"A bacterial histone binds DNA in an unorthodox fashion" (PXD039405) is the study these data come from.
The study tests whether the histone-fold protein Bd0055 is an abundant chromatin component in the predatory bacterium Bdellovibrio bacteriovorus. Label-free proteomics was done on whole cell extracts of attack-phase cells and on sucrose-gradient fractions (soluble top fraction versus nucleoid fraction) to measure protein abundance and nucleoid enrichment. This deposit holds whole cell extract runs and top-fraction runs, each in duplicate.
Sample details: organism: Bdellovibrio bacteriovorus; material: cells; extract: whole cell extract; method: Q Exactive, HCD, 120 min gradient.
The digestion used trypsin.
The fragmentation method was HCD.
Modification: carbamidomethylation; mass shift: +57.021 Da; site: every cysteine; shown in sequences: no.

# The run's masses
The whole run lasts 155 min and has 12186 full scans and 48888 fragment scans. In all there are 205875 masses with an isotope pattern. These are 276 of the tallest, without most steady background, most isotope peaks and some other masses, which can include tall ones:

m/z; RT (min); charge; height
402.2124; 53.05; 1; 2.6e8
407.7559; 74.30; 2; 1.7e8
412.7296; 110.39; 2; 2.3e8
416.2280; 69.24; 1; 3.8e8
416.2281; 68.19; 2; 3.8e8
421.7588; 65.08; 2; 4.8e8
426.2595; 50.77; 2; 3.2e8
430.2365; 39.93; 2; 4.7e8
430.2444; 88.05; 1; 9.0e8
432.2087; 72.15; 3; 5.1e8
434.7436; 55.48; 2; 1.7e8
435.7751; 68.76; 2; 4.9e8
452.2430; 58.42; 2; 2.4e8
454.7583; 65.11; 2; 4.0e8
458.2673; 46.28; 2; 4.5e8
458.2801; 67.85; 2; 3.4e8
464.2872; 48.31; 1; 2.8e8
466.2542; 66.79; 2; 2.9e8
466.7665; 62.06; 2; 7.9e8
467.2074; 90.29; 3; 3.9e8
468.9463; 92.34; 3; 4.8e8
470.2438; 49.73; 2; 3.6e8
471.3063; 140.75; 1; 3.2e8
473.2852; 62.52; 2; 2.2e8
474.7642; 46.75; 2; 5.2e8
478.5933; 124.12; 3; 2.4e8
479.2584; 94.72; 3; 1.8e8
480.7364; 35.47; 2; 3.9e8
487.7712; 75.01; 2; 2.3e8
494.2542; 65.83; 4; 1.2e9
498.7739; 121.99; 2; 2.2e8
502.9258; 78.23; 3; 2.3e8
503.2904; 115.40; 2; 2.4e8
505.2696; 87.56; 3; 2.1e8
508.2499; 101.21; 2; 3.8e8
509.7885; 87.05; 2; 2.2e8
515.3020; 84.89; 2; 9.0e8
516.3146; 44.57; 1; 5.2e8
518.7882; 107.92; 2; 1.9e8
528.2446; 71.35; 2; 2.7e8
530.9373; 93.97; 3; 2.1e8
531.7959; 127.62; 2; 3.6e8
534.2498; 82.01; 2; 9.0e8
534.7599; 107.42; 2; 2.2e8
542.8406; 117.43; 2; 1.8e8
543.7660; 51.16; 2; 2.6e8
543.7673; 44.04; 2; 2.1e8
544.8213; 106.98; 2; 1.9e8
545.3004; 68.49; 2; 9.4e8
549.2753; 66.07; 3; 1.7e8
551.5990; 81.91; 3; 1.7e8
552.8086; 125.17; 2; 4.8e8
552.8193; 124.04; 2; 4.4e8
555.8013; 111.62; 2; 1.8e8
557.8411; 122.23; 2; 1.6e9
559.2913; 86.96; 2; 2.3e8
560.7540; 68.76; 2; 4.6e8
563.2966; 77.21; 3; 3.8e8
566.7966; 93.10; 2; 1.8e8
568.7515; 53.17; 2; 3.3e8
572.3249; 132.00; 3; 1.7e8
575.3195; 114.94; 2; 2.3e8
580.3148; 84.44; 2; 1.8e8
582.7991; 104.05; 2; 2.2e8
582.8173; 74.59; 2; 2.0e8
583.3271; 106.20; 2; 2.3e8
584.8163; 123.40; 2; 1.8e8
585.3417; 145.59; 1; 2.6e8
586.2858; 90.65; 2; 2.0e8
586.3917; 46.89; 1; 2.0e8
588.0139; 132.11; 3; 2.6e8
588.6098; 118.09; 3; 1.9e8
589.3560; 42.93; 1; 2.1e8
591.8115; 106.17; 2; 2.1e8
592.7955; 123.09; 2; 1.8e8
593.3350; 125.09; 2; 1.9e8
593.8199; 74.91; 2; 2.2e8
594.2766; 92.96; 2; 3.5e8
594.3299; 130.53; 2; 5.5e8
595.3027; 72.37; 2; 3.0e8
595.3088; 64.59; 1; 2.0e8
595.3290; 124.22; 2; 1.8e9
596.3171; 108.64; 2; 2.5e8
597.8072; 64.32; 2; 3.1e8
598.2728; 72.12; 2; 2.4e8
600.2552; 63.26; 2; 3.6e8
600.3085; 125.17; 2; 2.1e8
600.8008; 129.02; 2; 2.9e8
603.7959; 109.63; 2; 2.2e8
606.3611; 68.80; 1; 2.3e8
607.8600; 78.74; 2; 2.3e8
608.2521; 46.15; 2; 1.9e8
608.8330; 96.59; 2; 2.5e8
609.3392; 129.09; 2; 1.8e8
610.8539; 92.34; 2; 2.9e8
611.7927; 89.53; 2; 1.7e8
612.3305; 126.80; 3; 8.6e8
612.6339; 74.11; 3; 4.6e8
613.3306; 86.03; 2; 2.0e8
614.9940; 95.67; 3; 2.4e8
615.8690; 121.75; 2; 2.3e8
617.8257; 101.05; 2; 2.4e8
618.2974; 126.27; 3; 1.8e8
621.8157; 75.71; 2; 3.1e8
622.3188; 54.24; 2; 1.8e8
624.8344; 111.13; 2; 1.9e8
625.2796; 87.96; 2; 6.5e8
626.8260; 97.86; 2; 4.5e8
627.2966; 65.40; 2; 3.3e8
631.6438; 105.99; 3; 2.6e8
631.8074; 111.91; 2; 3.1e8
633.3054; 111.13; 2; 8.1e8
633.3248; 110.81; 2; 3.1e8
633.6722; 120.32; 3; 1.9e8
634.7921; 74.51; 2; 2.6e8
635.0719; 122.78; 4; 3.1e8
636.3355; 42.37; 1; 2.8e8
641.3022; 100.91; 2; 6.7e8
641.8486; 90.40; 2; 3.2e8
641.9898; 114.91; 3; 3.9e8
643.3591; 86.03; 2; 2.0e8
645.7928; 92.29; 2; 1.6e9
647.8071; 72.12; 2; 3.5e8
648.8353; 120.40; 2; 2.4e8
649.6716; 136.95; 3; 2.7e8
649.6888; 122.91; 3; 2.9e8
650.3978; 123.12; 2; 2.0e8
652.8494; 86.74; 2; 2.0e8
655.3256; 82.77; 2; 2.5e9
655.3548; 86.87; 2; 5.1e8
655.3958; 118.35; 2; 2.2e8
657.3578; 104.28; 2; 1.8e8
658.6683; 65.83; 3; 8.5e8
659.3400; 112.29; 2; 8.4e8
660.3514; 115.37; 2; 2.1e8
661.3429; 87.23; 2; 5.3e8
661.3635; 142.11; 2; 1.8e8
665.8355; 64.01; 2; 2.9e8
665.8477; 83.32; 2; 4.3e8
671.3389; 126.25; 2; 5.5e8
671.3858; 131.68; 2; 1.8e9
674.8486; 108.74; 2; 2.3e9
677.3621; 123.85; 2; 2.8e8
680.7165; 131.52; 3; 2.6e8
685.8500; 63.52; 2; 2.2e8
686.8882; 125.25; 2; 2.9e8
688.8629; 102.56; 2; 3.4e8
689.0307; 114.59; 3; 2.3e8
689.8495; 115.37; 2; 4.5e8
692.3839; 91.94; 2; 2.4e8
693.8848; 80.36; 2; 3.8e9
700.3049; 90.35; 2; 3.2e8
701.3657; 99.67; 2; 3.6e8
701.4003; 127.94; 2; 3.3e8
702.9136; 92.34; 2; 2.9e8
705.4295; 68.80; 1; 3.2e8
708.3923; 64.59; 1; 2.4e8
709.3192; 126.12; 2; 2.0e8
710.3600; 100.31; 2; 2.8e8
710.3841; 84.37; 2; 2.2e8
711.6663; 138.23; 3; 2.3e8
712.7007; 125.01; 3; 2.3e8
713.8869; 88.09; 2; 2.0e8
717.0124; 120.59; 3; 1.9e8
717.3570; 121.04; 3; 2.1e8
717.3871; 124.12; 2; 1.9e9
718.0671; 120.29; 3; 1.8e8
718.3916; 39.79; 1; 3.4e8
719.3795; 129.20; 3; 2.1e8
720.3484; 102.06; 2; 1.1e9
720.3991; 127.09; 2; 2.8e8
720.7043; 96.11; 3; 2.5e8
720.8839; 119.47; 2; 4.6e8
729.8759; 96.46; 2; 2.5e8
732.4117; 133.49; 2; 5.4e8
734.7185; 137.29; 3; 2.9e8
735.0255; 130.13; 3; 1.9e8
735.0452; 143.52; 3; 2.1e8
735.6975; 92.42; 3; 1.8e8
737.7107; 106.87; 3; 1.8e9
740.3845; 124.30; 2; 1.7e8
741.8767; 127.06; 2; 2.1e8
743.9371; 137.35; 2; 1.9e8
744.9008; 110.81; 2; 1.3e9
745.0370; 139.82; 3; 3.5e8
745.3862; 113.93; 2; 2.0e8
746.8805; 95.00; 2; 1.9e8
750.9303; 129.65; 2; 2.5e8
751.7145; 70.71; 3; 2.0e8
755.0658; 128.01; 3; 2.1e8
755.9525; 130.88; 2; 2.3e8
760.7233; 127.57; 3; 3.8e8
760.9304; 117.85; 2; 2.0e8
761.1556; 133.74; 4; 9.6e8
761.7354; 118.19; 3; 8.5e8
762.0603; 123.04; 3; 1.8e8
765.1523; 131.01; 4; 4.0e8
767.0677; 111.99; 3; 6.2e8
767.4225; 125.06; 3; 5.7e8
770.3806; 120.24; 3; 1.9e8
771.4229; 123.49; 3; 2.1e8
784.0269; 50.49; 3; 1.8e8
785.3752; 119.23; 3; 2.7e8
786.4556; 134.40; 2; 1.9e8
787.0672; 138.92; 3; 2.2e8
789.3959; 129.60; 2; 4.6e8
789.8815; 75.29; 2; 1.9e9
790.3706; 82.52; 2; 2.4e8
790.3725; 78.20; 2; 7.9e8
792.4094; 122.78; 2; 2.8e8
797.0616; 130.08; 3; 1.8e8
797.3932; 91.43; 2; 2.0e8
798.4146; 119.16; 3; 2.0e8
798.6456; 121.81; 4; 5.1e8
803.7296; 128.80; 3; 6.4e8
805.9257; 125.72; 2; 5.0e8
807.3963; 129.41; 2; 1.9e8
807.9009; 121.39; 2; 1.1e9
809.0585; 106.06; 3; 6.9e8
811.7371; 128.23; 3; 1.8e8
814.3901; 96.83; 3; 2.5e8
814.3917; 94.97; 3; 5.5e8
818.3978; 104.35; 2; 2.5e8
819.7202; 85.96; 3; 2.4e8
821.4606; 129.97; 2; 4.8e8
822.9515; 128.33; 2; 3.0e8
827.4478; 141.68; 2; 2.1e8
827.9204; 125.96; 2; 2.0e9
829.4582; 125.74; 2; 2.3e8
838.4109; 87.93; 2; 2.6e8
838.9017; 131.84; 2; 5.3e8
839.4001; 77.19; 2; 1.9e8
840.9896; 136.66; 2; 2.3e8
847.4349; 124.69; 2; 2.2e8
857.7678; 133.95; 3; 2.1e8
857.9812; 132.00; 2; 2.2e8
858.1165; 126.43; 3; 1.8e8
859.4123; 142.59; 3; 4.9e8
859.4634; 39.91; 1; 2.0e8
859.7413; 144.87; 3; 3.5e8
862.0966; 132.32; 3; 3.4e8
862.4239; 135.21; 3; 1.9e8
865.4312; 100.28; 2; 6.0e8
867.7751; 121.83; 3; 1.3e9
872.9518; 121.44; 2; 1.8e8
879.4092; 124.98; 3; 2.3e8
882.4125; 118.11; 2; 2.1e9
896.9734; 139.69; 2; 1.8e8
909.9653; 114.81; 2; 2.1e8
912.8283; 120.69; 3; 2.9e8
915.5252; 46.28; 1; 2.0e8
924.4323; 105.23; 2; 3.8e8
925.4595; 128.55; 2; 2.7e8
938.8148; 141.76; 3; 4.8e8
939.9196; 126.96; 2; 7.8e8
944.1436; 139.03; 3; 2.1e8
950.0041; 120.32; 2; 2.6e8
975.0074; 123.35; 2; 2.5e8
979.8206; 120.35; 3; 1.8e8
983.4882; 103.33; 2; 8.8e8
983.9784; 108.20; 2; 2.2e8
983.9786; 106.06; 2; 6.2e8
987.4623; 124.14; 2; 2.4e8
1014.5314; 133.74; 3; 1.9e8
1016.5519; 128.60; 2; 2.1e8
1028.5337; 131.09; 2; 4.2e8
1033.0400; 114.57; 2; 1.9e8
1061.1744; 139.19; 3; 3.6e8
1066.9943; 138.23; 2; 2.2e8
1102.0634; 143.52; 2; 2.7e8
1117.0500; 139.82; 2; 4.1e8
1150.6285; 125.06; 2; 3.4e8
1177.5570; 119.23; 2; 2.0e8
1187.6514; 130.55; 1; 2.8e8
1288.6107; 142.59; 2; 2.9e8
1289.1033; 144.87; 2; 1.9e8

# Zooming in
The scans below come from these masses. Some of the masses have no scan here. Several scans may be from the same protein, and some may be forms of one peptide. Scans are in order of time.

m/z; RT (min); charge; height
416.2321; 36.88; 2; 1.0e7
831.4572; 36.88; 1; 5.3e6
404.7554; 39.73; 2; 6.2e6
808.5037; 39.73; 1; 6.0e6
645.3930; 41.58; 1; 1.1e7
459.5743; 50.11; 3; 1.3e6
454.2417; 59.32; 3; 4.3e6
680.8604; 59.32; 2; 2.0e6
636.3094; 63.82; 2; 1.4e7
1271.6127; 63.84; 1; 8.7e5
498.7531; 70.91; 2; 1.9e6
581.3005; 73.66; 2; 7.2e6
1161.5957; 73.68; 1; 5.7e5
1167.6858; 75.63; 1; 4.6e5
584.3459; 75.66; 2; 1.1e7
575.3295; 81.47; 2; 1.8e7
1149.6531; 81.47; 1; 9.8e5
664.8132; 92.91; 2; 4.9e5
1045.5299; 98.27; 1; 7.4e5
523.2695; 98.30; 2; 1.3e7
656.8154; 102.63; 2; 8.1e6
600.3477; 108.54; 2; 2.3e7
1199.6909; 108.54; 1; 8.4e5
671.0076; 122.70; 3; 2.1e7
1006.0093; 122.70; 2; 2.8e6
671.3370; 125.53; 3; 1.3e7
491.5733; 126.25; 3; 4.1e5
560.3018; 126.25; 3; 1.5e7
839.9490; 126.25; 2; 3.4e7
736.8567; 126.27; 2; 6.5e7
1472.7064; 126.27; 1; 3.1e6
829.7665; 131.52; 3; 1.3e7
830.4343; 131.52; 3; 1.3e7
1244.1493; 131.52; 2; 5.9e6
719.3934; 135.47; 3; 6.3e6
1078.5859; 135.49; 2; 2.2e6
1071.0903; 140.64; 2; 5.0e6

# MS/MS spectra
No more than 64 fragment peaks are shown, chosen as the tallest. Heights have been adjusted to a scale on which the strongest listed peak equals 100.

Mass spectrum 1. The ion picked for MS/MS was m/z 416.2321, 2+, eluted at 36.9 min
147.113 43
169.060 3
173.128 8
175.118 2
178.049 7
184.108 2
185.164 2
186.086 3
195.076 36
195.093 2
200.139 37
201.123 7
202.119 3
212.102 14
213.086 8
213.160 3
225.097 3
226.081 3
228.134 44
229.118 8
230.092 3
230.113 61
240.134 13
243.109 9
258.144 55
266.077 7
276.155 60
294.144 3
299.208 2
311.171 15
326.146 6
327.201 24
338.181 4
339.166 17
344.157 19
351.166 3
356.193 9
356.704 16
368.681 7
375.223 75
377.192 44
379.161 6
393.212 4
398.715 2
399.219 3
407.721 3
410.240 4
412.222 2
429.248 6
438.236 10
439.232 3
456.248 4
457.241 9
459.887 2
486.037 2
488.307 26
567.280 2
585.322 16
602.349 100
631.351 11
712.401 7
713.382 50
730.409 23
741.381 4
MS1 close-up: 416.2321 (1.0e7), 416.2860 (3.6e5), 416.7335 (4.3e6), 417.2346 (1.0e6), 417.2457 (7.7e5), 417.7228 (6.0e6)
Identified fragments:
147.113,y1+
185.164,int. IV-CO
200.139,int. NI-CO
201.123,int. VE-CO
202.119,a2+
212.102,b2-H2O+
213.086,b2-NH3+
213.160,int. IV
228.134,int. NI
229.118,int. VE
230.113,b2+
243.109,int. QN
258.144,y2-H2O+
276.155,y2+
326.146,b3-H2O+
327.201,int. NIV
344.157,b3+
356.193,int. QNI
356.704,y6-H2O++
375.223,y3+
407.721,p-NH3++
429.248,a4+
439.232,b4-H2O+
456.248,int. NIVE
457.241,b4+
488.307,y4+
585.322,y5-NH3+
602.349,y5+
712.401,y6-H2O+
713.382,y6-NH3+
730.409,y6+
Putative peptide: TQNIVEK
Probability: 99%
Source protein: Beta sliding clamp (dnaN, Q6MRS0)

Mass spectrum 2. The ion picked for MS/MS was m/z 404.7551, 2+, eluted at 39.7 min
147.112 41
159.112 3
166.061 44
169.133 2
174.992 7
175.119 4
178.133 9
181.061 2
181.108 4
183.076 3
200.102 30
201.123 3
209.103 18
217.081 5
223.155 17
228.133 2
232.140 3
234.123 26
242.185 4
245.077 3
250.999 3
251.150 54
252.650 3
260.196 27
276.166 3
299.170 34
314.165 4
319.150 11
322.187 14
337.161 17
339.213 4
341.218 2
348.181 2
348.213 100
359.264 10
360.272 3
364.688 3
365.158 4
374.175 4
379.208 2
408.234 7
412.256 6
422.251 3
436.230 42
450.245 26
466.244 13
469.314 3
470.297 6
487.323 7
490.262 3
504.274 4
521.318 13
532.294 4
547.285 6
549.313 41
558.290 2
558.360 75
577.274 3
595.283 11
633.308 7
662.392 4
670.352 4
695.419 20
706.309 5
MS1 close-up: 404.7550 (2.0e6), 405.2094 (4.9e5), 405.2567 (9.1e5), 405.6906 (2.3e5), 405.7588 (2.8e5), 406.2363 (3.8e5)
Identified fragments:
147.112,y1+
181.108,int. HA-CO
200.102,int. AQ
209.103,int. HA
223.155,a2+
228.133,int. QV
242.185,y2-H2O+
251.150,b2+
260.196,y2+
299.170,int. AQV
322.187,b3+
337.161,int. HAQ
341.218,int. QVL
348.213,y6++
359.264,y3+
412.256,int. AQVL
422.251,a4+
436.230,int. HAQV
450.245,b4+
469.314,y4-H2O+
470.297,y4-NH3+
487.323,y4+
521.318,a5+
549.313,b5+
558.360,y5+
662.392,b6+
695.419,y6+
Putative peptide: IHAQVLK
Probability: 99%
Source protein: Beta sliding clamp (dnaN, Q6MRS0)

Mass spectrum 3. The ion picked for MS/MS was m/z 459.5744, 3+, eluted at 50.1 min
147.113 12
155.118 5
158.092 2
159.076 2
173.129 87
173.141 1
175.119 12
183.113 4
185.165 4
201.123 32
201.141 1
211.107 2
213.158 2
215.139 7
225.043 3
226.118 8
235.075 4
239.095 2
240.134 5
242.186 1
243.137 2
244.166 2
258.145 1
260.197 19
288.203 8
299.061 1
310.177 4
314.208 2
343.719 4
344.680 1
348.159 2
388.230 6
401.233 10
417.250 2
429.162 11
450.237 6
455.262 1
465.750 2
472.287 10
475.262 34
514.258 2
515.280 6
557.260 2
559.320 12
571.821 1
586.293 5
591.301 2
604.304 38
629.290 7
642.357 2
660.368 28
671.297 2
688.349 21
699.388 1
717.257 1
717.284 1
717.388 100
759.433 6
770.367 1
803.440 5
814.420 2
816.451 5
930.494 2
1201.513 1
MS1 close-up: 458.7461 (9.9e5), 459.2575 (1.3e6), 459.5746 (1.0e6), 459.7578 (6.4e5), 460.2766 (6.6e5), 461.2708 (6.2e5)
Identified fragments:
147.113,y1+
235.075,b2+
242.186,y2-H2O+
260.197,y2+
344.680,y6++
348.159,b3+
465.750,y8++
515.280,y9++
571.821,y10++
591.301,y5+
688.349,y6+
816.451,y7+
930.494,y8+
Putative peptide: M(ox)SLVNKPSEDIK
Probability: 90%
Source protein: Beta sliding clamp (dnaN, Q6MRS0)

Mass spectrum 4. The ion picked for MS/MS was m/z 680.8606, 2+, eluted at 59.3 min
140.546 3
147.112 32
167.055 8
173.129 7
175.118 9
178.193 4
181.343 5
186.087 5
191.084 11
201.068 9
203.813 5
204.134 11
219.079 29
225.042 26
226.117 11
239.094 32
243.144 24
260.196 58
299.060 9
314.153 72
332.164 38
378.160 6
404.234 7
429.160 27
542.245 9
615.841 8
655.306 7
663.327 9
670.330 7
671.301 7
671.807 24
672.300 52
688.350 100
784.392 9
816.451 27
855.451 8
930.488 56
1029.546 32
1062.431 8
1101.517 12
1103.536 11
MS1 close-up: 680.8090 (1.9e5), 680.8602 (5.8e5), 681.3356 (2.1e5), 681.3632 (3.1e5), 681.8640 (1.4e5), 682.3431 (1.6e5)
Against scan 3, this peptide measures about 15.99 Da lighter. The peaks in common include that scan's y1+, y2+, y6+, y7+ and y8+. Moved by the same mass: that scan's b2+ to 219.079, b3+ to 332.164.
Identified fragments:
147.112,y1+
191.084,a2+
201.068,b2-H2O+
219.079,b2+
243.144,int. NK
260.196,y2+
314.153,b3-H2O+
332.164,b3+
429.160,int. PSED
542.245,int. PSEDI
670.330,y6-H2O+
688.350,y6+
816.451,y7+
930.488,y8+
1029.546,y9+
1101.517,b10+
Putative peptide: MSLVNKPSEDIK
Probability: 99%
Source protein: Beta sliding clamp (dnaN, Q6MRS0)

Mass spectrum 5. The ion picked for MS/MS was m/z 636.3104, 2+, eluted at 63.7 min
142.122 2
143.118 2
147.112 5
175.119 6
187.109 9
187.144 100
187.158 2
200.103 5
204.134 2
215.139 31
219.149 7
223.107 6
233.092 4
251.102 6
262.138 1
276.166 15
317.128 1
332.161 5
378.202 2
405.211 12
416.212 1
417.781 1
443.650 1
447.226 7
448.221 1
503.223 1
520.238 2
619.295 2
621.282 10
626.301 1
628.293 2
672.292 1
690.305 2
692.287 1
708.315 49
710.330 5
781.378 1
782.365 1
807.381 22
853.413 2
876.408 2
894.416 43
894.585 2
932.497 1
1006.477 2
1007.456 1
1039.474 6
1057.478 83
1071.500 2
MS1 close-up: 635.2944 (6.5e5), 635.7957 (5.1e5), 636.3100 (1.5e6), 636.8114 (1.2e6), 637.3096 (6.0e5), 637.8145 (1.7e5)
Identified fragments:
175.119,y1+
187.109,int. SV
187.144,a2+
215.139,b2+
223.107,int. YS-CO
233.092,int. YS-H2O
251.102,int. YS
276.166,y2+
378.202,b3+
405.211,y3+
447.226,b4-H2O+
520.238,y4+
621.282,y5+
690.305,y6-H2O+
708.315,y6+
807.381,y7+
876.408,y8-H2O+
894.416,y8+
1039.474,y9-H2O+
1057.478,y9+
Putative peptide: TIYSVSTDETR
Probability: 99%
Source protein: Beta sliding clamp (dnaN, Q6MRS0)

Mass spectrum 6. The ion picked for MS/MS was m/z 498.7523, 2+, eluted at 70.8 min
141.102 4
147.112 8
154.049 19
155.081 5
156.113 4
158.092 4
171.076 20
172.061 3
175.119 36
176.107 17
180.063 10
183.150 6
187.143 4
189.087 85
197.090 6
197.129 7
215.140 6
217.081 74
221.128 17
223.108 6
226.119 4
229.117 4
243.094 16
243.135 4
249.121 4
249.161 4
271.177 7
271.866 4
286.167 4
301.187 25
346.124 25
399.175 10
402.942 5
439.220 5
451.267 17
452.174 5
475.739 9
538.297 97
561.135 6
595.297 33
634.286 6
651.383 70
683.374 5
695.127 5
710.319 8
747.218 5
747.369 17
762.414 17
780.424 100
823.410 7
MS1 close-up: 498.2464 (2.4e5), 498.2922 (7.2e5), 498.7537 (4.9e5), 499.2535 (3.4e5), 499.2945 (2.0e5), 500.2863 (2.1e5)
Identified fragments:
158.092,y1-NH3+
175.119,y1+
189.087,a2+
215.140,int. EI-CO
217.081,b2+
243.135,int. EI
271.177,y2-NH3+
346.124,b3+
451.267,y3+
538.297,y4+
651.383,y5+
762.414,y6-H2O+
780.424,y6+
Putative peptide: SEEISYLR
Probability: 99%
Source protein: 6-carboxy-5,6,7,8-tetrahydropterin synthase (Pts, Q6MLN9)

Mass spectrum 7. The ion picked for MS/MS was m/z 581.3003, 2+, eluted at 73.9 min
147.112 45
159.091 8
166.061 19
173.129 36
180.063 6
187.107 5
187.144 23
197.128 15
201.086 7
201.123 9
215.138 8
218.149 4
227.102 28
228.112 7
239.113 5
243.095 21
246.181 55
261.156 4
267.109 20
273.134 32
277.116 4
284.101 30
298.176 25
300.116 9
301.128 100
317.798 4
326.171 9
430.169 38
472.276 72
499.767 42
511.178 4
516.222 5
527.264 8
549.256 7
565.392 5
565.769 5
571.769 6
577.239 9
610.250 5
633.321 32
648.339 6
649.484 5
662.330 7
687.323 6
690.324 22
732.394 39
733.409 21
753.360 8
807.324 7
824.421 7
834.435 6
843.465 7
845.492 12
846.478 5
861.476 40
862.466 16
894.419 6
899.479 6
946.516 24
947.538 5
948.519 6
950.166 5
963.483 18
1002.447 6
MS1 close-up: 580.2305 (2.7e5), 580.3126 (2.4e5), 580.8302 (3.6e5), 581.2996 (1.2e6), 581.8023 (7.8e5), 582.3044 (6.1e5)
Identified fragments:
147.112,y1+
227.102,int. PE
239.113,int. HE-CO
246.181,y2+
267.109,int. HE
273.134,a2+
277.116,int. EF
301.128,b2+
326.171,int. PEV
430.169,b3+
472.276,y4+
499.767,y8++
527.264,int. HEFL
577.239,b4+
662.330,a5+
690.324,b5+
843.465,y7-H2O+
861.476,y7+
Putative peptide: YHEFLPEVK
Probability: 99%
Source protein: Putative polyketide cyclase (Bd1923, Q6MLT2)

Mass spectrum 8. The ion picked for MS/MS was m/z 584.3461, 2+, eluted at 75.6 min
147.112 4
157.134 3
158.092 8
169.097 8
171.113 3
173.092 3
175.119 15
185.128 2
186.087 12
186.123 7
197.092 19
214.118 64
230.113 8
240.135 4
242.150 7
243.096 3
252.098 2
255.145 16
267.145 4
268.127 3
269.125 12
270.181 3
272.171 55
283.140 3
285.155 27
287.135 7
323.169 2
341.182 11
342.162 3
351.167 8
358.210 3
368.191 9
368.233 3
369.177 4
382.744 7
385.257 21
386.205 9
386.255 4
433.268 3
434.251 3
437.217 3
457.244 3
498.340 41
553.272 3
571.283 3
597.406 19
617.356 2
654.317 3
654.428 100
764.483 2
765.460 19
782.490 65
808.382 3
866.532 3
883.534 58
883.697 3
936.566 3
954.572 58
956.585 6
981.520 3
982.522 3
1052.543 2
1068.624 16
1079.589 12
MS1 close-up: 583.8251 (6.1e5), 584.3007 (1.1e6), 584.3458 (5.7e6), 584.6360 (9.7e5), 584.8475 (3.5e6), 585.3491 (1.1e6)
Identified fragments:
158.092,y1-NH3+
173.092,int. AT
175.119,y1+
186.087,int. NA
186.123,a2+
197.092,b2-NH3+
214.118,b2+
230.113,int. TQ
255.145,y2-NH3+
267.145,b3-H2O+
268.127,b3-NH3+
269.125,int. NAT-H2O
270.181,int. GVI
272.171,y2+
285.155,b3+
287.135,int. NAT
358.210,a4+
368.191,b4-H2O+
368.233,y3-NH3+
369.177,b4-NH3+
385.257,y3+
386.205,b4+
433.268,y8-H2O++
498.340,y4+
553.272,b6-H2O+
571.283,b6+
597.406,y5+
654.428,y6+
765.460,y7-NH3+
782.490,y7+
883.534,y8+
936.566,y9-H2O+
954.572,y9+
1068.624,y10+
Putative peptide: VNATQGVIIPR
Probability: 99%
Source protein: Beta sliding clamp (dnaN, Q6MRS0)

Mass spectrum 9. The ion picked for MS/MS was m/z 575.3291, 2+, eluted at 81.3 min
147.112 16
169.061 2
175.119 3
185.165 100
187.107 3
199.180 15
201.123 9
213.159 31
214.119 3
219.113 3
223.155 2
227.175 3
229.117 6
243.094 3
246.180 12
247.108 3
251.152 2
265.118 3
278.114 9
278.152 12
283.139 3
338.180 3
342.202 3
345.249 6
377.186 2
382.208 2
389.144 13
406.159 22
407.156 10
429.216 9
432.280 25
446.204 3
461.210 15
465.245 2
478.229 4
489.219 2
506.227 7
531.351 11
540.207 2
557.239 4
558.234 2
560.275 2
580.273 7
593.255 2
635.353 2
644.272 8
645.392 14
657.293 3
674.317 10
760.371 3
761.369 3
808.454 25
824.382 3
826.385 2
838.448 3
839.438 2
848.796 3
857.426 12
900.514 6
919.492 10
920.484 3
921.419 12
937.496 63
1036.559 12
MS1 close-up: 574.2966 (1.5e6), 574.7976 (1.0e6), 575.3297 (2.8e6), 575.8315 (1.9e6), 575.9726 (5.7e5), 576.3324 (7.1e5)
Identified fragments:
147.112,y1+
185.165,a2+
187.107,int. VS
201.123,int. VE-CO
213.159,b2+
214.119,int. NV
229.117,int. VE
246.180,y2+
278.114,int. YN
342.202,b3+
345.249,y3+
389.144,int. EYN-H2O
407.156,int. EYN
432.280,y4+
506.227,int. VEYN
531.351,y5+
645.392,y6+
808.454,y7+
919.492,y8-H2O+
937.496,y8+
1036.559,y9+
Putative peptide: LVEYNVSVVK
Probability: 99%
Source protein: Putative polyketide cyclase (Bd1923, Q6MLT2)

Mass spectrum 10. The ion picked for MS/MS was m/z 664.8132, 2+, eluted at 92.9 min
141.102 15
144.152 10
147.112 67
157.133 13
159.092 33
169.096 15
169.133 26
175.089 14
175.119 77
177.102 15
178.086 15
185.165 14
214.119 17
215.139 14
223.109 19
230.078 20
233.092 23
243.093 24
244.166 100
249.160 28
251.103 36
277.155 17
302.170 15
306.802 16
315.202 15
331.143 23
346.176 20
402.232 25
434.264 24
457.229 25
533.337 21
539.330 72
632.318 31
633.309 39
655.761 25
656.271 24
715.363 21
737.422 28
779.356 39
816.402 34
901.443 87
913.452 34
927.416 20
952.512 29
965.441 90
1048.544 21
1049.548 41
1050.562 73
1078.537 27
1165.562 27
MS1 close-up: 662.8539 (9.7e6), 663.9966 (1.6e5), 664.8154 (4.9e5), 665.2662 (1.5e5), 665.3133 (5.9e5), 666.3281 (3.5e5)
Identified fragments:
147.112,y1+
159.092,Imm-W
223.109,a2+
233.092,b2-H2O+
244.166,y2+
251.103,b2+
315.202,y3+
346.176,b3-H2O+
402.232,y4+
632.318,y6+
715.363,y7-CH4SO+
779.356,y7+
901.443,y8-CH4SO+
965.441,y8+
1078.537,y9+
1165.562,y10+
Putative peptide: YSLWM(ox)TESAPK
Probability: 99%
Source protein: Putative polyketide cyclase (Bd1923, Q6MLT2)

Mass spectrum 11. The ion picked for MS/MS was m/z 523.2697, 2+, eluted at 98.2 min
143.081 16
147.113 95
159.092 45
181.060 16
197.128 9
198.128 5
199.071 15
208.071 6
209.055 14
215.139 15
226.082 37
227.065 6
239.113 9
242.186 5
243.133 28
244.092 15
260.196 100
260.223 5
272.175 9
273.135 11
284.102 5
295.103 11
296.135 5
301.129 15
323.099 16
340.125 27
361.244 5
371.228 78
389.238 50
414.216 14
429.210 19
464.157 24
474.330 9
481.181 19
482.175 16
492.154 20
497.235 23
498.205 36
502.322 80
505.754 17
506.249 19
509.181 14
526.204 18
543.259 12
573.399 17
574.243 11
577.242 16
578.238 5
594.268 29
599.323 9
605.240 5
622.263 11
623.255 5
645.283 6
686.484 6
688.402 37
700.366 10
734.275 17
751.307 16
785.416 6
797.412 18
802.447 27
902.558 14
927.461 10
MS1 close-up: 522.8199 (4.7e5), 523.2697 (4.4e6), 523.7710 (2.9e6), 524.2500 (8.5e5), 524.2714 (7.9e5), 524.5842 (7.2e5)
Identified fragments:
147.113,y1+
159.092,Imm-W
215.139,int. LE-CO
226.082,b2-H2O+
227.065,b2-NH3+
242.186,y2-H2O+
243.133,int. LE
244.092,b2+
260.196,y2+
273.135,int. NW-CO
301.129,int. NW
340.125,b3-H2O+
371.228,y3-H2O+
389.238,y3+
414.216,int. NWL
429.210,int. WLE
502.322,y4+
526.204,b4-H2O+
543.259,int. NWLE
688.402,y5+
785.416,y6-NH3+
802.447,y6+
Putative peptide: ENNWLEIK
Probability: 99%
Source protein: Beta sliding clamp (dnaN, Q6MRS0)

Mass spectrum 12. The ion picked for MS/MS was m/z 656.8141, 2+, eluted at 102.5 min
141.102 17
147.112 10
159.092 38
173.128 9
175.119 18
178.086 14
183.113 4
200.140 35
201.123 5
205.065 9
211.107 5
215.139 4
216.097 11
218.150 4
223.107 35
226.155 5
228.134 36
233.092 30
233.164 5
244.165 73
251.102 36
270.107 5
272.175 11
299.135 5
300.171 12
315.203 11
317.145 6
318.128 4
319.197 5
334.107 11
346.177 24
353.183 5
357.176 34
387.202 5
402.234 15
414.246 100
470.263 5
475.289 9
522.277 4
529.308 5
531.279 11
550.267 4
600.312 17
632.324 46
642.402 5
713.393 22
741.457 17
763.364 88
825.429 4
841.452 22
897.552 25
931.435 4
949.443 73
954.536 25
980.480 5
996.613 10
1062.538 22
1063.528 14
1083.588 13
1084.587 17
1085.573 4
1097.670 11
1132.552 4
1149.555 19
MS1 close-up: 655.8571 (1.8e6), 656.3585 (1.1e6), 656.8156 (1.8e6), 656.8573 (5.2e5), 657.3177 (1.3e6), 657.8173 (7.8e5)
Relative to scan 10, this peptide measures about 16.00 Da lighter. The peaks in common include that scan's b2+, y1+, y2+, y3+, y4+ and y6+. Shifted by that mass: scan 10's y7+ to 763.364, y8+ to 949.443, y10+ to 1149.555.
Identified fragments:
147.112,y1+
159.092,Imm-W
173.128,int. SL-CO
183.113,int. SL-H2O
201.123,int. SL
223.107,a2+
226.155,y2-H2O+
233.092,b2-H2O+
244.165,y2+
251.102,b2+
272.175,int. LW-CO
300.171,int. LW
315.203,y3+
318.128,int. WM
346.177,b3-H2O+
387.202,int. SLW
402.234,y4+
531.279,y5+
550.267,b4+
632.324,y6+
763.364,y7+
931.435,y8-H2O+
949.443,y8+
1149.555,y10+
Putative peptide: YSLWMTESAPK
Probability: 99%
Source protein: Putative polyketide cyclase (Bd1923, Q6MLT2)
Probably mixed in: NLELQLADPAAR, charge 2, m/z 655.86; its peaks: y1+ 175.119, b2+ 228.134, b3+ 357.176, y4+ 414.246, b4+ 470.263, y6+ 600.312, y7+ 713.393, y8+ 841.452, y9+ 954.536

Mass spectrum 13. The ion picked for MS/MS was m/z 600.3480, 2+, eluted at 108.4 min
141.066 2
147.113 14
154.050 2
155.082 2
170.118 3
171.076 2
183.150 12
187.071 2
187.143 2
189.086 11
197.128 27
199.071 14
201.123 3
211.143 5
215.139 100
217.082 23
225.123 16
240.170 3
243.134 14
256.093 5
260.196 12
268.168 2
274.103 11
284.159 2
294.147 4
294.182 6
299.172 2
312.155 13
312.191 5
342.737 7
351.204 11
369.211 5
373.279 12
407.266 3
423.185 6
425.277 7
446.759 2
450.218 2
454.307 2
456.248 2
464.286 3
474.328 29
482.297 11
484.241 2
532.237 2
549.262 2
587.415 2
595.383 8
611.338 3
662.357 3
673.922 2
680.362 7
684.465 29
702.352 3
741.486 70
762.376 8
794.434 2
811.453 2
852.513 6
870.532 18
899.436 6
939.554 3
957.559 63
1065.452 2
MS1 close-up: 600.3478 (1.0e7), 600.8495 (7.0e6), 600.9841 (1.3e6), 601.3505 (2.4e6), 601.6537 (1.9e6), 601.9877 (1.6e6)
Identified fragments:
147.113,y1+
155.082,int. GP
183.150,int. PI-CO
187.071,int. EG
189.086,int. SE-CO
199.071,int. SE-H2O
201.123,int. LS
211.143,int. PI
215.139,a2+
217.082,int. SE
225.123,b2-H2O+
243.134,b2+
256.093,int. SEG-H2O
260.196,y2+
268.168,int. GPI
274.103,int. SEG
294.182,int. PIT-H2O
312.155,b3-H2O+
312.191,int. PIT
342.737,y6++
369.211,int. GPIT
373.279,y3+
425.277,int. PITL
474.328,y4+
587.415,y5+
684.465,y6+
741.486,y7+
852.513,y8-H2O+
870.532,y8+
939.554,y9-H2O+
957.559,y9+
Putative peptide: ELSEGPITLIK
Probability: 99%
Source protein: Beta sliding clamp (dnaN, Q6MRS0)

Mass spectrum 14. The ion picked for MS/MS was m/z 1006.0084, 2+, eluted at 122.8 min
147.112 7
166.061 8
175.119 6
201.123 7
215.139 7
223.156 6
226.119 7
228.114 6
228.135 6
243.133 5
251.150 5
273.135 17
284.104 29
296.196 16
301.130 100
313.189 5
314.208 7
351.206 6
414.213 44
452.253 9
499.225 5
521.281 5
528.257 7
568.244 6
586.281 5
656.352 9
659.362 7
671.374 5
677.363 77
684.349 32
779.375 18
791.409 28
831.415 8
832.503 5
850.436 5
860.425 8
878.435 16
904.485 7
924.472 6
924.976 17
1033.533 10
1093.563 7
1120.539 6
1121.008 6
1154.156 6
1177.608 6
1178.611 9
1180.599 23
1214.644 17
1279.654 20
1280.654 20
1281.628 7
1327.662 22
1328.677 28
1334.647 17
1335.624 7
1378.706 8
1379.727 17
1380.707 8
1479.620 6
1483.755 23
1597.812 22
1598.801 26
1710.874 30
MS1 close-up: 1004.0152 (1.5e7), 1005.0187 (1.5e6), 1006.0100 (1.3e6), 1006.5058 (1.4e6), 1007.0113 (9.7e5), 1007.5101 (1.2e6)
Identified fragments:
147.112,y1+
215.139,int. EL-CO
223.156,int. HL-CO
226.119,int. PQ
228.135,int. LN
243.133,int. EL
251.150,int. HL
273.135,a2+
301.130,b2+
351.206,y3+
414.213,b3+
452.253,y4+
528.257,b4+
568.244,b5-NH3+
656.352,a6+
659.362,y6-H2O+
677.363,y6+
684.349,b6+
791.409,y7+
831.415,b7+
904.485,y8+
924.472,y16++
1033.533,y9+
1180.599,y10+
1327.662,y11+
1328.677,y11+ 13C
1334.647,b11+
1483.755,y13+
1597.812,y14+
1710.874,y15+
Putative peptide: YHLNGVFFELNPQTGFK
Probability: 99%
Source protein: Beta sliding clamp (dnaN, Q6MRS0)

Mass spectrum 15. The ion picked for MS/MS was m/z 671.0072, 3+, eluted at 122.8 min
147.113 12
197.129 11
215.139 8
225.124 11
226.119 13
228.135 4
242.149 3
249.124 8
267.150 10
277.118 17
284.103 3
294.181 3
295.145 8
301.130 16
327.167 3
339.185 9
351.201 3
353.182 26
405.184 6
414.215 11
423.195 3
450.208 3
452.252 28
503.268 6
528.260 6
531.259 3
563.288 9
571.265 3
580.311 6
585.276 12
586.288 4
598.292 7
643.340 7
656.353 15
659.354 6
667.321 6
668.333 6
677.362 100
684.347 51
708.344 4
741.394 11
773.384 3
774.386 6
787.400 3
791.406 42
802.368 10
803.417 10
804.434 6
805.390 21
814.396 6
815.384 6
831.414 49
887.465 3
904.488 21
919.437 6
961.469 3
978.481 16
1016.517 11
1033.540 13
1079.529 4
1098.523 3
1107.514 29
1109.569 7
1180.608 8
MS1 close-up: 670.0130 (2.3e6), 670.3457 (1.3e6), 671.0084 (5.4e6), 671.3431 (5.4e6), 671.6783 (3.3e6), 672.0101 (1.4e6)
The same neutral mass as scan 14, at another charge and at about the same time. Shared peaks include that scan's y1+, y3+, y4+, y6+, y7+, y8+, y9+ and y10+.
Identified fragments:
147.113,y1+
226.119,int. PQ
228.135,int. LN
249.124,int. FE-CO
267.150,int. FF-CO
277.118,int. FE
294.181,y2+
295.145,int. FF
301.130,b2+
327.167,int. PQT
339.185,y6++
351.201,y3+
414.215,b3+
452.252,y4+
528.260,b4+
531.259,int. PQTGF
563.288,y5-NH3+
580.311,y5+
585.276,b5+
656.353,a6+
659.354,y6-H2O+
667.321,b6-NH3+
677.362,y6+
684.347,b6+
773.384,y7-H2O+
774.386,y7-NH3+
791.406,y7+
803.417,a7+
814.396,b7-NH3+
831.414,b7+
887.465,y8-NH3+
904.488,y8+
961.469,b8-NH3+
978.481,b8+
1016.517,y9-NH3+
1033.540,y9+
1079.529,a9+
1107.514,b9+
1180.608,y10+
Putative peptide: YHLNGVFFELNPQTGFK
Probability: 99%
Source protein: Beta sliding clamp (dnaN, Q6MRS0)

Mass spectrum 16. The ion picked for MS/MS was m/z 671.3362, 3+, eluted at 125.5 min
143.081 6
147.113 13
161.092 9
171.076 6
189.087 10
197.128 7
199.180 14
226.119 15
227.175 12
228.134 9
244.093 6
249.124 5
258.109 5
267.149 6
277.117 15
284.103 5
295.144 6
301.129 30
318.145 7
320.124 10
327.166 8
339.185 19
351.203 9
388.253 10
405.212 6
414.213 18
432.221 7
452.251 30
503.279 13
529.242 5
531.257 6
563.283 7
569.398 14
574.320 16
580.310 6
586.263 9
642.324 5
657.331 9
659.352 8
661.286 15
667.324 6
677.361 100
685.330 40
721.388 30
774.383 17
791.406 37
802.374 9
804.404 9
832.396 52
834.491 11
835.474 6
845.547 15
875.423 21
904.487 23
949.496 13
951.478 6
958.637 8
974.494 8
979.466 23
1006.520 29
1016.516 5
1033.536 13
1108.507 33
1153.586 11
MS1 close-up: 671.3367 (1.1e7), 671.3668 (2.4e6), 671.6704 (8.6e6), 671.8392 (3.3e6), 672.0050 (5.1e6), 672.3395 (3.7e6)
Against scan 14, this peptide measures about 0.98 Da heavier. Shared peaks include that scan's b3+, y1+, y3+, y4+, y6+, y7+, y8+ and y9+. Shifted by that mass: scan 14's b4+ to 529.242, b6+ to 685.330, b7+ to 832.396.
Identified fragments:
147.113,y1+
226.119,int. PQ
228.134,int. LN
249.124,int. FE-CO
267.149,int. FF-CO
277.117,int. FE
295.144,int. FF
301.129,b2+
327.166,int. PQT
339.185,y6++
351.203,y3+
414.213,b3+
452.251,y4+
529.242,b4+
531.257,int. PQTGF
563.283,y5-NH3+
580.310,y5+
586.263,b5+
657.331,a6+
659.352,y6-H2O+
667.324,b6-H2O+
677.361,y6+
685.330,b6+
774.383,y7-NH3+
791.406,y7+
804.404,a7+
832.396,b7+
904.487,y8+
951.478,a8+
979.466,b8+
1033.536,y9+
1108.507,b9+
Putative peptide: YHLN(deam)GVFFELNPQTGFK
Probability: 99%
Source protein: Beta sliding clamp (dnaN, Q6MRS0)

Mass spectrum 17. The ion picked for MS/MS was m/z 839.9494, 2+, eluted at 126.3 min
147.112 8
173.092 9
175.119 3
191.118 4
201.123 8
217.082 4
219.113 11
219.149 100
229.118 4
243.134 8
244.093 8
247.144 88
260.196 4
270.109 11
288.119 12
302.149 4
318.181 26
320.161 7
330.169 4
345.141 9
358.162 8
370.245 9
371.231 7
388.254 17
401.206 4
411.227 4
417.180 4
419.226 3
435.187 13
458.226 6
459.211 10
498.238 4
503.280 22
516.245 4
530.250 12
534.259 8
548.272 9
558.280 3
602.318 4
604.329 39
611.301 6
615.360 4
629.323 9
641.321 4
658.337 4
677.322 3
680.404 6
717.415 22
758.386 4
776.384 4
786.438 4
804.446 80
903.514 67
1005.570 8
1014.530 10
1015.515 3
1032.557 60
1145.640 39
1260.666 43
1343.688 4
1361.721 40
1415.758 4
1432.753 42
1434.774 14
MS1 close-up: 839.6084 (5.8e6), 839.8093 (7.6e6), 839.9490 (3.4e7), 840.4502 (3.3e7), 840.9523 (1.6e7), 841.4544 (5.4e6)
Identified fragments:
147.112,y1+
173.092,int. AT
191.118,int. FA-CO
201.123,int. SL
217.082,int. TD
219.113,int. FA
219.149,a2+
229.118,int. DL
243.134,int. LE
244.093,int. DQ
247.144,b2+
260.196,y2+
270.109,int. ATD-H2O
288.119,int. ATD
302.149,int. FAT-H2O
318.181,b3+
320.161,int. FAT
330.169,int. TDL
345.141,int. TDQ
358.162,int. DLE
370.245,y3-H2O+
371.231,y3-NH3+
388.254,y3+
401.206,int. ATDL
419.226,b4+
435.187,int. FATD
458.226,int. LTDQ
459.211,int. TDLE
503.280,y4+
516.245,b5-H2O+
534.259,b5+
604.329,y5+
629.323,b6-H2O+
717.415,y6+
776.384,b7+
786.438,y7-H2O+
804.446,y7+
903.514,y8+
1032.557,y9+
1145.640,y10+
1260.666,y11+
1361.721,y12+
1432.753,y13+
Putative peptide: VFATDLEVSLTDQIK
Probability: 99%
Source protein: Beta sliding clamp (dnaN, Q6MRS0)

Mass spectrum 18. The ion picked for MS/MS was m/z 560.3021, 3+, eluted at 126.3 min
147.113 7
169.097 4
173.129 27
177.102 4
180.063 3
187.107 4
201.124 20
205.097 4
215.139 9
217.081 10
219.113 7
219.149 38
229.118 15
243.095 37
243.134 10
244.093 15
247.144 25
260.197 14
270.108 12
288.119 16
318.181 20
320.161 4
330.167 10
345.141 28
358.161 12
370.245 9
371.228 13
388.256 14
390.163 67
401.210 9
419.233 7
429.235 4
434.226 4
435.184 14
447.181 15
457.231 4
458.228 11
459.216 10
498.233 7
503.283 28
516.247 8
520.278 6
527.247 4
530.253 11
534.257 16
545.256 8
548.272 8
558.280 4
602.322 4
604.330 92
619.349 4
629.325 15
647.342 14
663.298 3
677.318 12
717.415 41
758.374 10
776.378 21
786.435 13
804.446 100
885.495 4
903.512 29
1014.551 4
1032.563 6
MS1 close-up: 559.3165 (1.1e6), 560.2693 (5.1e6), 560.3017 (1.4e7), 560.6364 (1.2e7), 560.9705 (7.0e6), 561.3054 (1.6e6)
The same neutral mass as scan 17, in a different charge state and at about the same time. The peaks in common include that scan's y2+, y3+, y4+, y5+, y6+, y7+, y8+ and y9+.
Identified fragments:
147.113,y1+
169.097,int. VS-H2O
173.129,int. SL-CO
187.107,int. VS
201.124,int. SL
215.139,int. LT
217.081,int. TD
219.113,int. FA
219.149,a2+
229.118,int. DL
243.134,int. LE
244.093,int. DQ
247.144,b2+
260.197,y2+
270.108,int. ATD-H2O
288.119,int. ATD
318.181,b3+
320.161,int. FAT
330.167,int. TDL
345.141,int. TDQ
358.161,int. DLE
370.245,y3-H2O+
371.228,y3-NH3+
388.256,y3+
419.233,b4+
429.235,int. LEVS
457.231,int. DLEV
458.228,int. LTDQ
503.283,y4+
516.247,b5-H2O+
534.257,b5+
604.330,y5+
619.349,a6+
629.325,b6-H2O+
647.342,b6+
717.415,y6+
758.374,b7-H2O+
776.378,b7+
786.435,y7-H2O+
804.446,y7+
885.495,y8-H2O+
903.512,y8+
1014.551,y9-H2O+
1032.563,y9+
Putative peptide: VFATDLEVSLTDQIK
Probability: 99%
Source protein: Beta sliding clamp (dnaN, Q6MRS0)

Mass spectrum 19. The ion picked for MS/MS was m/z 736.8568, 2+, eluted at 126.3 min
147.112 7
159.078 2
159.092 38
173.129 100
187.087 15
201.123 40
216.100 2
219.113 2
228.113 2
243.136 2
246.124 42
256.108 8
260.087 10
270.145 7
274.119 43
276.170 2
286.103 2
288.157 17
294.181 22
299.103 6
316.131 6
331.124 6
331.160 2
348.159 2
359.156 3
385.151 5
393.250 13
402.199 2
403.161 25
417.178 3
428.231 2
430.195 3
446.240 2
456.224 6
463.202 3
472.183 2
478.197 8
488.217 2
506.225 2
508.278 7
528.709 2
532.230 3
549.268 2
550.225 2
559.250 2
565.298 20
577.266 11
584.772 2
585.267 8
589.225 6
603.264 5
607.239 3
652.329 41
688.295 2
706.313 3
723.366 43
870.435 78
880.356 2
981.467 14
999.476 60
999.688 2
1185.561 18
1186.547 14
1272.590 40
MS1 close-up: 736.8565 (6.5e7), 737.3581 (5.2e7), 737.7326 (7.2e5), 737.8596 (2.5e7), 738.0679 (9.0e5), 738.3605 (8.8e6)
Identified fragments:
147.112,y1+
159.092,Imm-W
173.129,a2+
201.123,b2+
216.100,int. ASG
219.113,int. FA
246.124,int. SW-CO
256.108,int. SW-H2O
260.087,int. SGD
270.145,b3-H2O+
274.119,int. SW
276.170,y2-H2O+
288.157,b3+
294.181,y2+
316.131,int. WE
331.124,int. ASGD
359.156,int. SGDV
385.151,int. SWE-H2O
393.250,y3+
403.161,int. SWE
456.224,b4-H2O+
508.278,y4+
565.298,y5+
584.772,y10-NH3++
585.267,b5-H2O+
652.329,y6+
723.366,y7+
870.435,y8+
981.467,y9-H2O+
999.476,y9+
1185.561,y10+
1272.590,y11+
Putative peptide: SISWEFASGDVFK
Probability: 99%
Source protein: Putative polyketide cyclase (Bd1923, Q6MLT2)

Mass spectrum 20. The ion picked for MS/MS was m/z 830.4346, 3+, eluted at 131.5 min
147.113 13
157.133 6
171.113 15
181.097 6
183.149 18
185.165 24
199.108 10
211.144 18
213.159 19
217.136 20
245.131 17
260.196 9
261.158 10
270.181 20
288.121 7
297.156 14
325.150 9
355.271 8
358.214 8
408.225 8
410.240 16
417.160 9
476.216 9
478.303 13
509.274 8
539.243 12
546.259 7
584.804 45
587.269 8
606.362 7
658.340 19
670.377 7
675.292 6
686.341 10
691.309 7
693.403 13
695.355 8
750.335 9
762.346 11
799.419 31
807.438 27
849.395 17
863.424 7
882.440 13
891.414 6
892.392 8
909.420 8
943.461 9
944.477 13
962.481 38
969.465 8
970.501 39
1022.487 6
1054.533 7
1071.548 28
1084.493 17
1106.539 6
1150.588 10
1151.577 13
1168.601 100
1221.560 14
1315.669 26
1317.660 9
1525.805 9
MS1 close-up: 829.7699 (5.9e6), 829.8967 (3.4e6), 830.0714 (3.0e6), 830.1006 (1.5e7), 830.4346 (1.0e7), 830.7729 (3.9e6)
Identified fragments:
147.113,y1+
171.113,int. GI
181.097,int. PT-H2O
183.149,int. PI-CO
185.165,a2+
199.108,int. PT
211.144,int. PI
213.159,b2+
245.131,int. FP
260.196,y2+
261.158,int. IF
270.181,b3+
288.121,int. SAE
358.214,int. PIF
417.160,int. SAEE
476.216,int. PTYN
478.303,y4+
584.804,y10++
606.362,y5+
658.340,y11++
670.377,b7+
691.309,int. PTYNSQ
799.419,b8+
807.438,y7+
944.477,b9-H2O+
962.481,b9+
970.501,y8+
1071.548,y9+
1150.588,y10-H2O+
1151.577,y10-NH3+
1168.601,y10+
1315.669,y11+
1525.805,y13+
Putative peptide: IVGISAEEYPIFPTYNSQAFIK via the M+2 peak
Probability: 99%
Source protein: Beta sliding clamp (dnaN, Q6MRS0)

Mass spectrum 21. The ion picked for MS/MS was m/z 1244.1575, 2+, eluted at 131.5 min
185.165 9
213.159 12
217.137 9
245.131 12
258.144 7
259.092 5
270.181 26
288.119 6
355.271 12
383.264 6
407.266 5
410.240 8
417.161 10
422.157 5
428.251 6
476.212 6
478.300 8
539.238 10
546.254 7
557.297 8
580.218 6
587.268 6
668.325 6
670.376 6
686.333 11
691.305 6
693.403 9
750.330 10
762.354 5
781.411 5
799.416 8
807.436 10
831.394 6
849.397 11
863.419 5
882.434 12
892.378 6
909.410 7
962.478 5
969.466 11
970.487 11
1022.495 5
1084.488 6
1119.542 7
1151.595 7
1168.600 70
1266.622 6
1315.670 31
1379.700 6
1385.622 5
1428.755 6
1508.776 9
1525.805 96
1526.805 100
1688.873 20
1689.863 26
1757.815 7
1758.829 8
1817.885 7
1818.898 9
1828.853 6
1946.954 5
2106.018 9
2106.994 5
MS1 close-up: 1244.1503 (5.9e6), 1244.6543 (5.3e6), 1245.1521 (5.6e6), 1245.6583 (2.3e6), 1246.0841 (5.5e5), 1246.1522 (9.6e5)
Identified fragments:
185.165,a2+
213.159,b2+
258.144,int. GIS
259.092,int. EE
270.181,b3+
288.119,int. SAE
355.271,a4+
383.264,b4+
407.266,y3+
417.161,int. SAEE
422.157,int. EEY
476.212,int. PTYN
478.300,y4+
670.376,b7+
691.305,int. PTYNSQ
693.403,y6+
781.411,b8-H2O+
799.416,b8+
807.436,y7+
962.478,b9+
970.487,y8+
1168.600,y10+
1315.670,y11+
1428.755,y12+
1508.776,y13-NH3+
1525.805,y13+
1526.805,y13+ 13C
1688.873,y14+
1689.863,y14+ 13C
1817.885,y15+
1818.898,y15+ 13C
1946.954,y16+
Putative peptide: IVGISAEEYPIFPTYNSQAFIK
Probability: 90%
Source protein: Beta sliding clamp (dnaN, Q6MRS0)

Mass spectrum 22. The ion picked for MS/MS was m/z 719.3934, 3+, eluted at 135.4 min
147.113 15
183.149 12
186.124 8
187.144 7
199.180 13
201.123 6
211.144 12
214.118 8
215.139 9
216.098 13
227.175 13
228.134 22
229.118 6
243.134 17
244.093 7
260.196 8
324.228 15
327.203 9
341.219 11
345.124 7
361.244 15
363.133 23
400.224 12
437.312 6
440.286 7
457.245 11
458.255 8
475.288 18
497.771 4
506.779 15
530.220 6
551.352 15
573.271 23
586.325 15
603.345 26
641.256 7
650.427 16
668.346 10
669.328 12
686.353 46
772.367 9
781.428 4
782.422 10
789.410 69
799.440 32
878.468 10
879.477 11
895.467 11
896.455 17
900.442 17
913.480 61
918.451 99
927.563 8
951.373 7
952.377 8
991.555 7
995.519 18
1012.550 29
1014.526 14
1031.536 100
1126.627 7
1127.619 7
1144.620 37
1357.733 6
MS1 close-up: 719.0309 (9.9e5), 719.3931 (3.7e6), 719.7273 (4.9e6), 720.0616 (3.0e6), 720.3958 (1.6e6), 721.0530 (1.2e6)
Identified fragments:
147.113,y1+
183.149,int. PI-CO
186.124,int. NV-CO
187.144,int. TL-CO
199.180,int. IL-CO
211.144,int. PI
214.118,int. NV
215.139,int. TL
216.098,b2+
227.175,int. IL
228.134,int. IN
243.134,int. LE
244.093,int. DQ
260.196,y2+
324.228,int. PIL
327.203,int. INV
341.219,int. LIN
345.124,b3-H2O+
361.244,y3+
363.133,b3+
437.312,int. PILI
440.286,int. LINV
475.288,y4+
551.352,int. PILIN
573.271,b5+
586.325,y5-NH3+
603.345,y5+
650.427,int. PILINV
668.346,b6-H2O+
669.328,b6-NH3+
686.353,b6+
781.428,b7-H2O+
789.410,y7+
799.440,b7+
895.467,b8-H2O+
896.455,b8-NH3+
900.442,y8-H2O+
913.480,b8+
918.451,y8+
995.519,b9-NH3+
1012.550,b9+
1031.536,y9+
1144.620,y10+
1357.733,y12+
Putative peptide: NTM(ox)PILINVLLEADQNTLK
Probability: 99%
Source protein: Beta sliding clamp (dnaN, Q6MRS0)

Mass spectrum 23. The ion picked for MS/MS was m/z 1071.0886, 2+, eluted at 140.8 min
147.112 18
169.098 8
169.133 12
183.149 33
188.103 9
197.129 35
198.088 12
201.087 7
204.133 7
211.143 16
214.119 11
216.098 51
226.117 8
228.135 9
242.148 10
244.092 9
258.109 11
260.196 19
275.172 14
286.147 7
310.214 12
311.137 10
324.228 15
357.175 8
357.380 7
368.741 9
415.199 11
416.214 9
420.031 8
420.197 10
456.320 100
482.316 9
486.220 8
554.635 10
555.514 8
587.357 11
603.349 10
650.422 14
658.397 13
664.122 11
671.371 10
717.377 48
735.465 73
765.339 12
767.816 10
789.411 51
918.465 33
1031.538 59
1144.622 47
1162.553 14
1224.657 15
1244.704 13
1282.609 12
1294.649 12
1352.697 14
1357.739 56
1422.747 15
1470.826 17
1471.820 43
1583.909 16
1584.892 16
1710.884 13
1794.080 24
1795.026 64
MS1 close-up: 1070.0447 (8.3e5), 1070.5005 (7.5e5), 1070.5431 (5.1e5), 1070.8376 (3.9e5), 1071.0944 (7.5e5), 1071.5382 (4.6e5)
Identified fragments:
147.112,y1+
188.103,a2+
198.088,b2-H2O+
216.098,b2+
260.196,y2+
324.228,int. PIL
603.349,y5+
650.422,int. PILINV
789.411,y7+
918.465,y8+
1031.538,y9+
1144.622,y10+
1357.739,y12+
1470.826,y13+
1471.820,y13+ 13C
1583.909,y14+
Putative peptide: NTMPILINVLLEADQNTLK via the M+1 peak
Probability: 98%
Source protein: Beta sliding clamp (dnaN, Q6MRS0)

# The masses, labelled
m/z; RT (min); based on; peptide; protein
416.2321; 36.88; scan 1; TQNIVEK; dnaN
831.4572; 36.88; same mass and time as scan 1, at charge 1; TQNIVEK; dnaN
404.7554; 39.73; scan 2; IHAQVLK; dnaN
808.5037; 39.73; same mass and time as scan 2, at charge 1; IHAQVLK; dnaN
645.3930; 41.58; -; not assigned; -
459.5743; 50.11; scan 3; M(ox)SLVNKPSEDIK; dnaN
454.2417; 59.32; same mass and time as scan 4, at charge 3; MSLVNKPSEDIK; dnaN
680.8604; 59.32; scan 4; MSLVNKPSEDIK; dnaN
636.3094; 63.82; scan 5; TIYSVSTDETR; dnaN
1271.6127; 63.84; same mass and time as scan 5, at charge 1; TIYSVSTDETR; dnaN
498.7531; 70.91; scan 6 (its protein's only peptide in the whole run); SEEISYLR; Pts (rests on one peptide)
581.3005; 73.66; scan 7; YHEFLPEVK; Putative polyketide cyclase (Q6MLT2)
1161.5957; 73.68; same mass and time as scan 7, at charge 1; YHEFLPEVK; Putative polyketide cyclase (Q6MLT2)
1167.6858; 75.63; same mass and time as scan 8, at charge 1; VNATQGVIIPR; dnaN
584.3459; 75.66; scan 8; VNATQGVIIPR; dnaN
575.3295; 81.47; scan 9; LVEYNVSVVK; Putative polyketide cyclase (Q6MLT2)
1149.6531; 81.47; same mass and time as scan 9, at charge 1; LVEYNVSVVK; Putative polyketide cyclase (Q6MLT2)
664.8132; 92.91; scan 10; YSLWM(ox)TESAPK; Putative polyketide cyclase (Q6MLT2)
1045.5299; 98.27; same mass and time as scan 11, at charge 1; ENNWLEIK; dnaN
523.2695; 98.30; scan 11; ENNWLEIK; dnaN
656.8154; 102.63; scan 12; YSLWMTESAPK; Putative polyketide cyclase (Q6MLT2)
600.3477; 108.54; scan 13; ELSEGPITLIK; dnaN
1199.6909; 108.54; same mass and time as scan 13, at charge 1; ELSEGPITLIK; dnaN
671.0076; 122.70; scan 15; YHLNGVFFELNPQTGFK; dnaN
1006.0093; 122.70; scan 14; YHLNGVFFELNPQTGFK; dnaN
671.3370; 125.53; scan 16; YHLN(deam)GVFFELNPQTGFK; dnaN
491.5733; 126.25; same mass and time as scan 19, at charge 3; SISWEFASGDVFK; Putative polyketide cyclase (Q6MLT2)
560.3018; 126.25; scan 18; VFATDLEVSLTDQIK; dnaN
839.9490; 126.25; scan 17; VFATDLEVSLTDQIK; dnaN
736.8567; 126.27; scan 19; SISWEFASGDVFK; Putative polyketide cyclase (Q6MLT2)
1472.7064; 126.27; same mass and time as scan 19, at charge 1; SISWEFASGDVFK; Putative polyketide cyclase (Q6MLT2)
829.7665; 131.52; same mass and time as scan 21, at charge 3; IVGISAEEYPIFPTYNSQAFIK; dnaN
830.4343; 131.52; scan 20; IVGISAEEYPIFPTYNSQAFIK via the M+2 peak; dnaN
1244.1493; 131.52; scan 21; IVGISAEEYPIFPTYNSQAFIK; dnaN
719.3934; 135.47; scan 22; NTM(ox)PILINVLLEADQNTLK; dnaN
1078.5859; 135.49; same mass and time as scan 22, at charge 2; NTM(ox)PILINVLLEADQNTLK; dnaN
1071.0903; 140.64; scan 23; NTMPILINVLLEADQNTLK via the M+1 peak; dnaN

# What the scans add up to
- Scans 1, 2, 3, 4, 5, 8, 11, 13, 14, 15, 16, 17, 18, 20, 21, 22 and 23: 11 peptides of Beta sliding clamp (dnaN, Q6MRS0). These scans cover residues 17-23, 25-58, 80-90, 92-99, 107-135, 141-168 and 177-199 of its 368 residues.
- Scans 7, 9, 10, 12 and 19: 4 peptides of Putative polyketide cyclase (Bd1923, Q6MLT2). These scans cover residues 27-35, 48-57 and 61-84 of its 143 residues.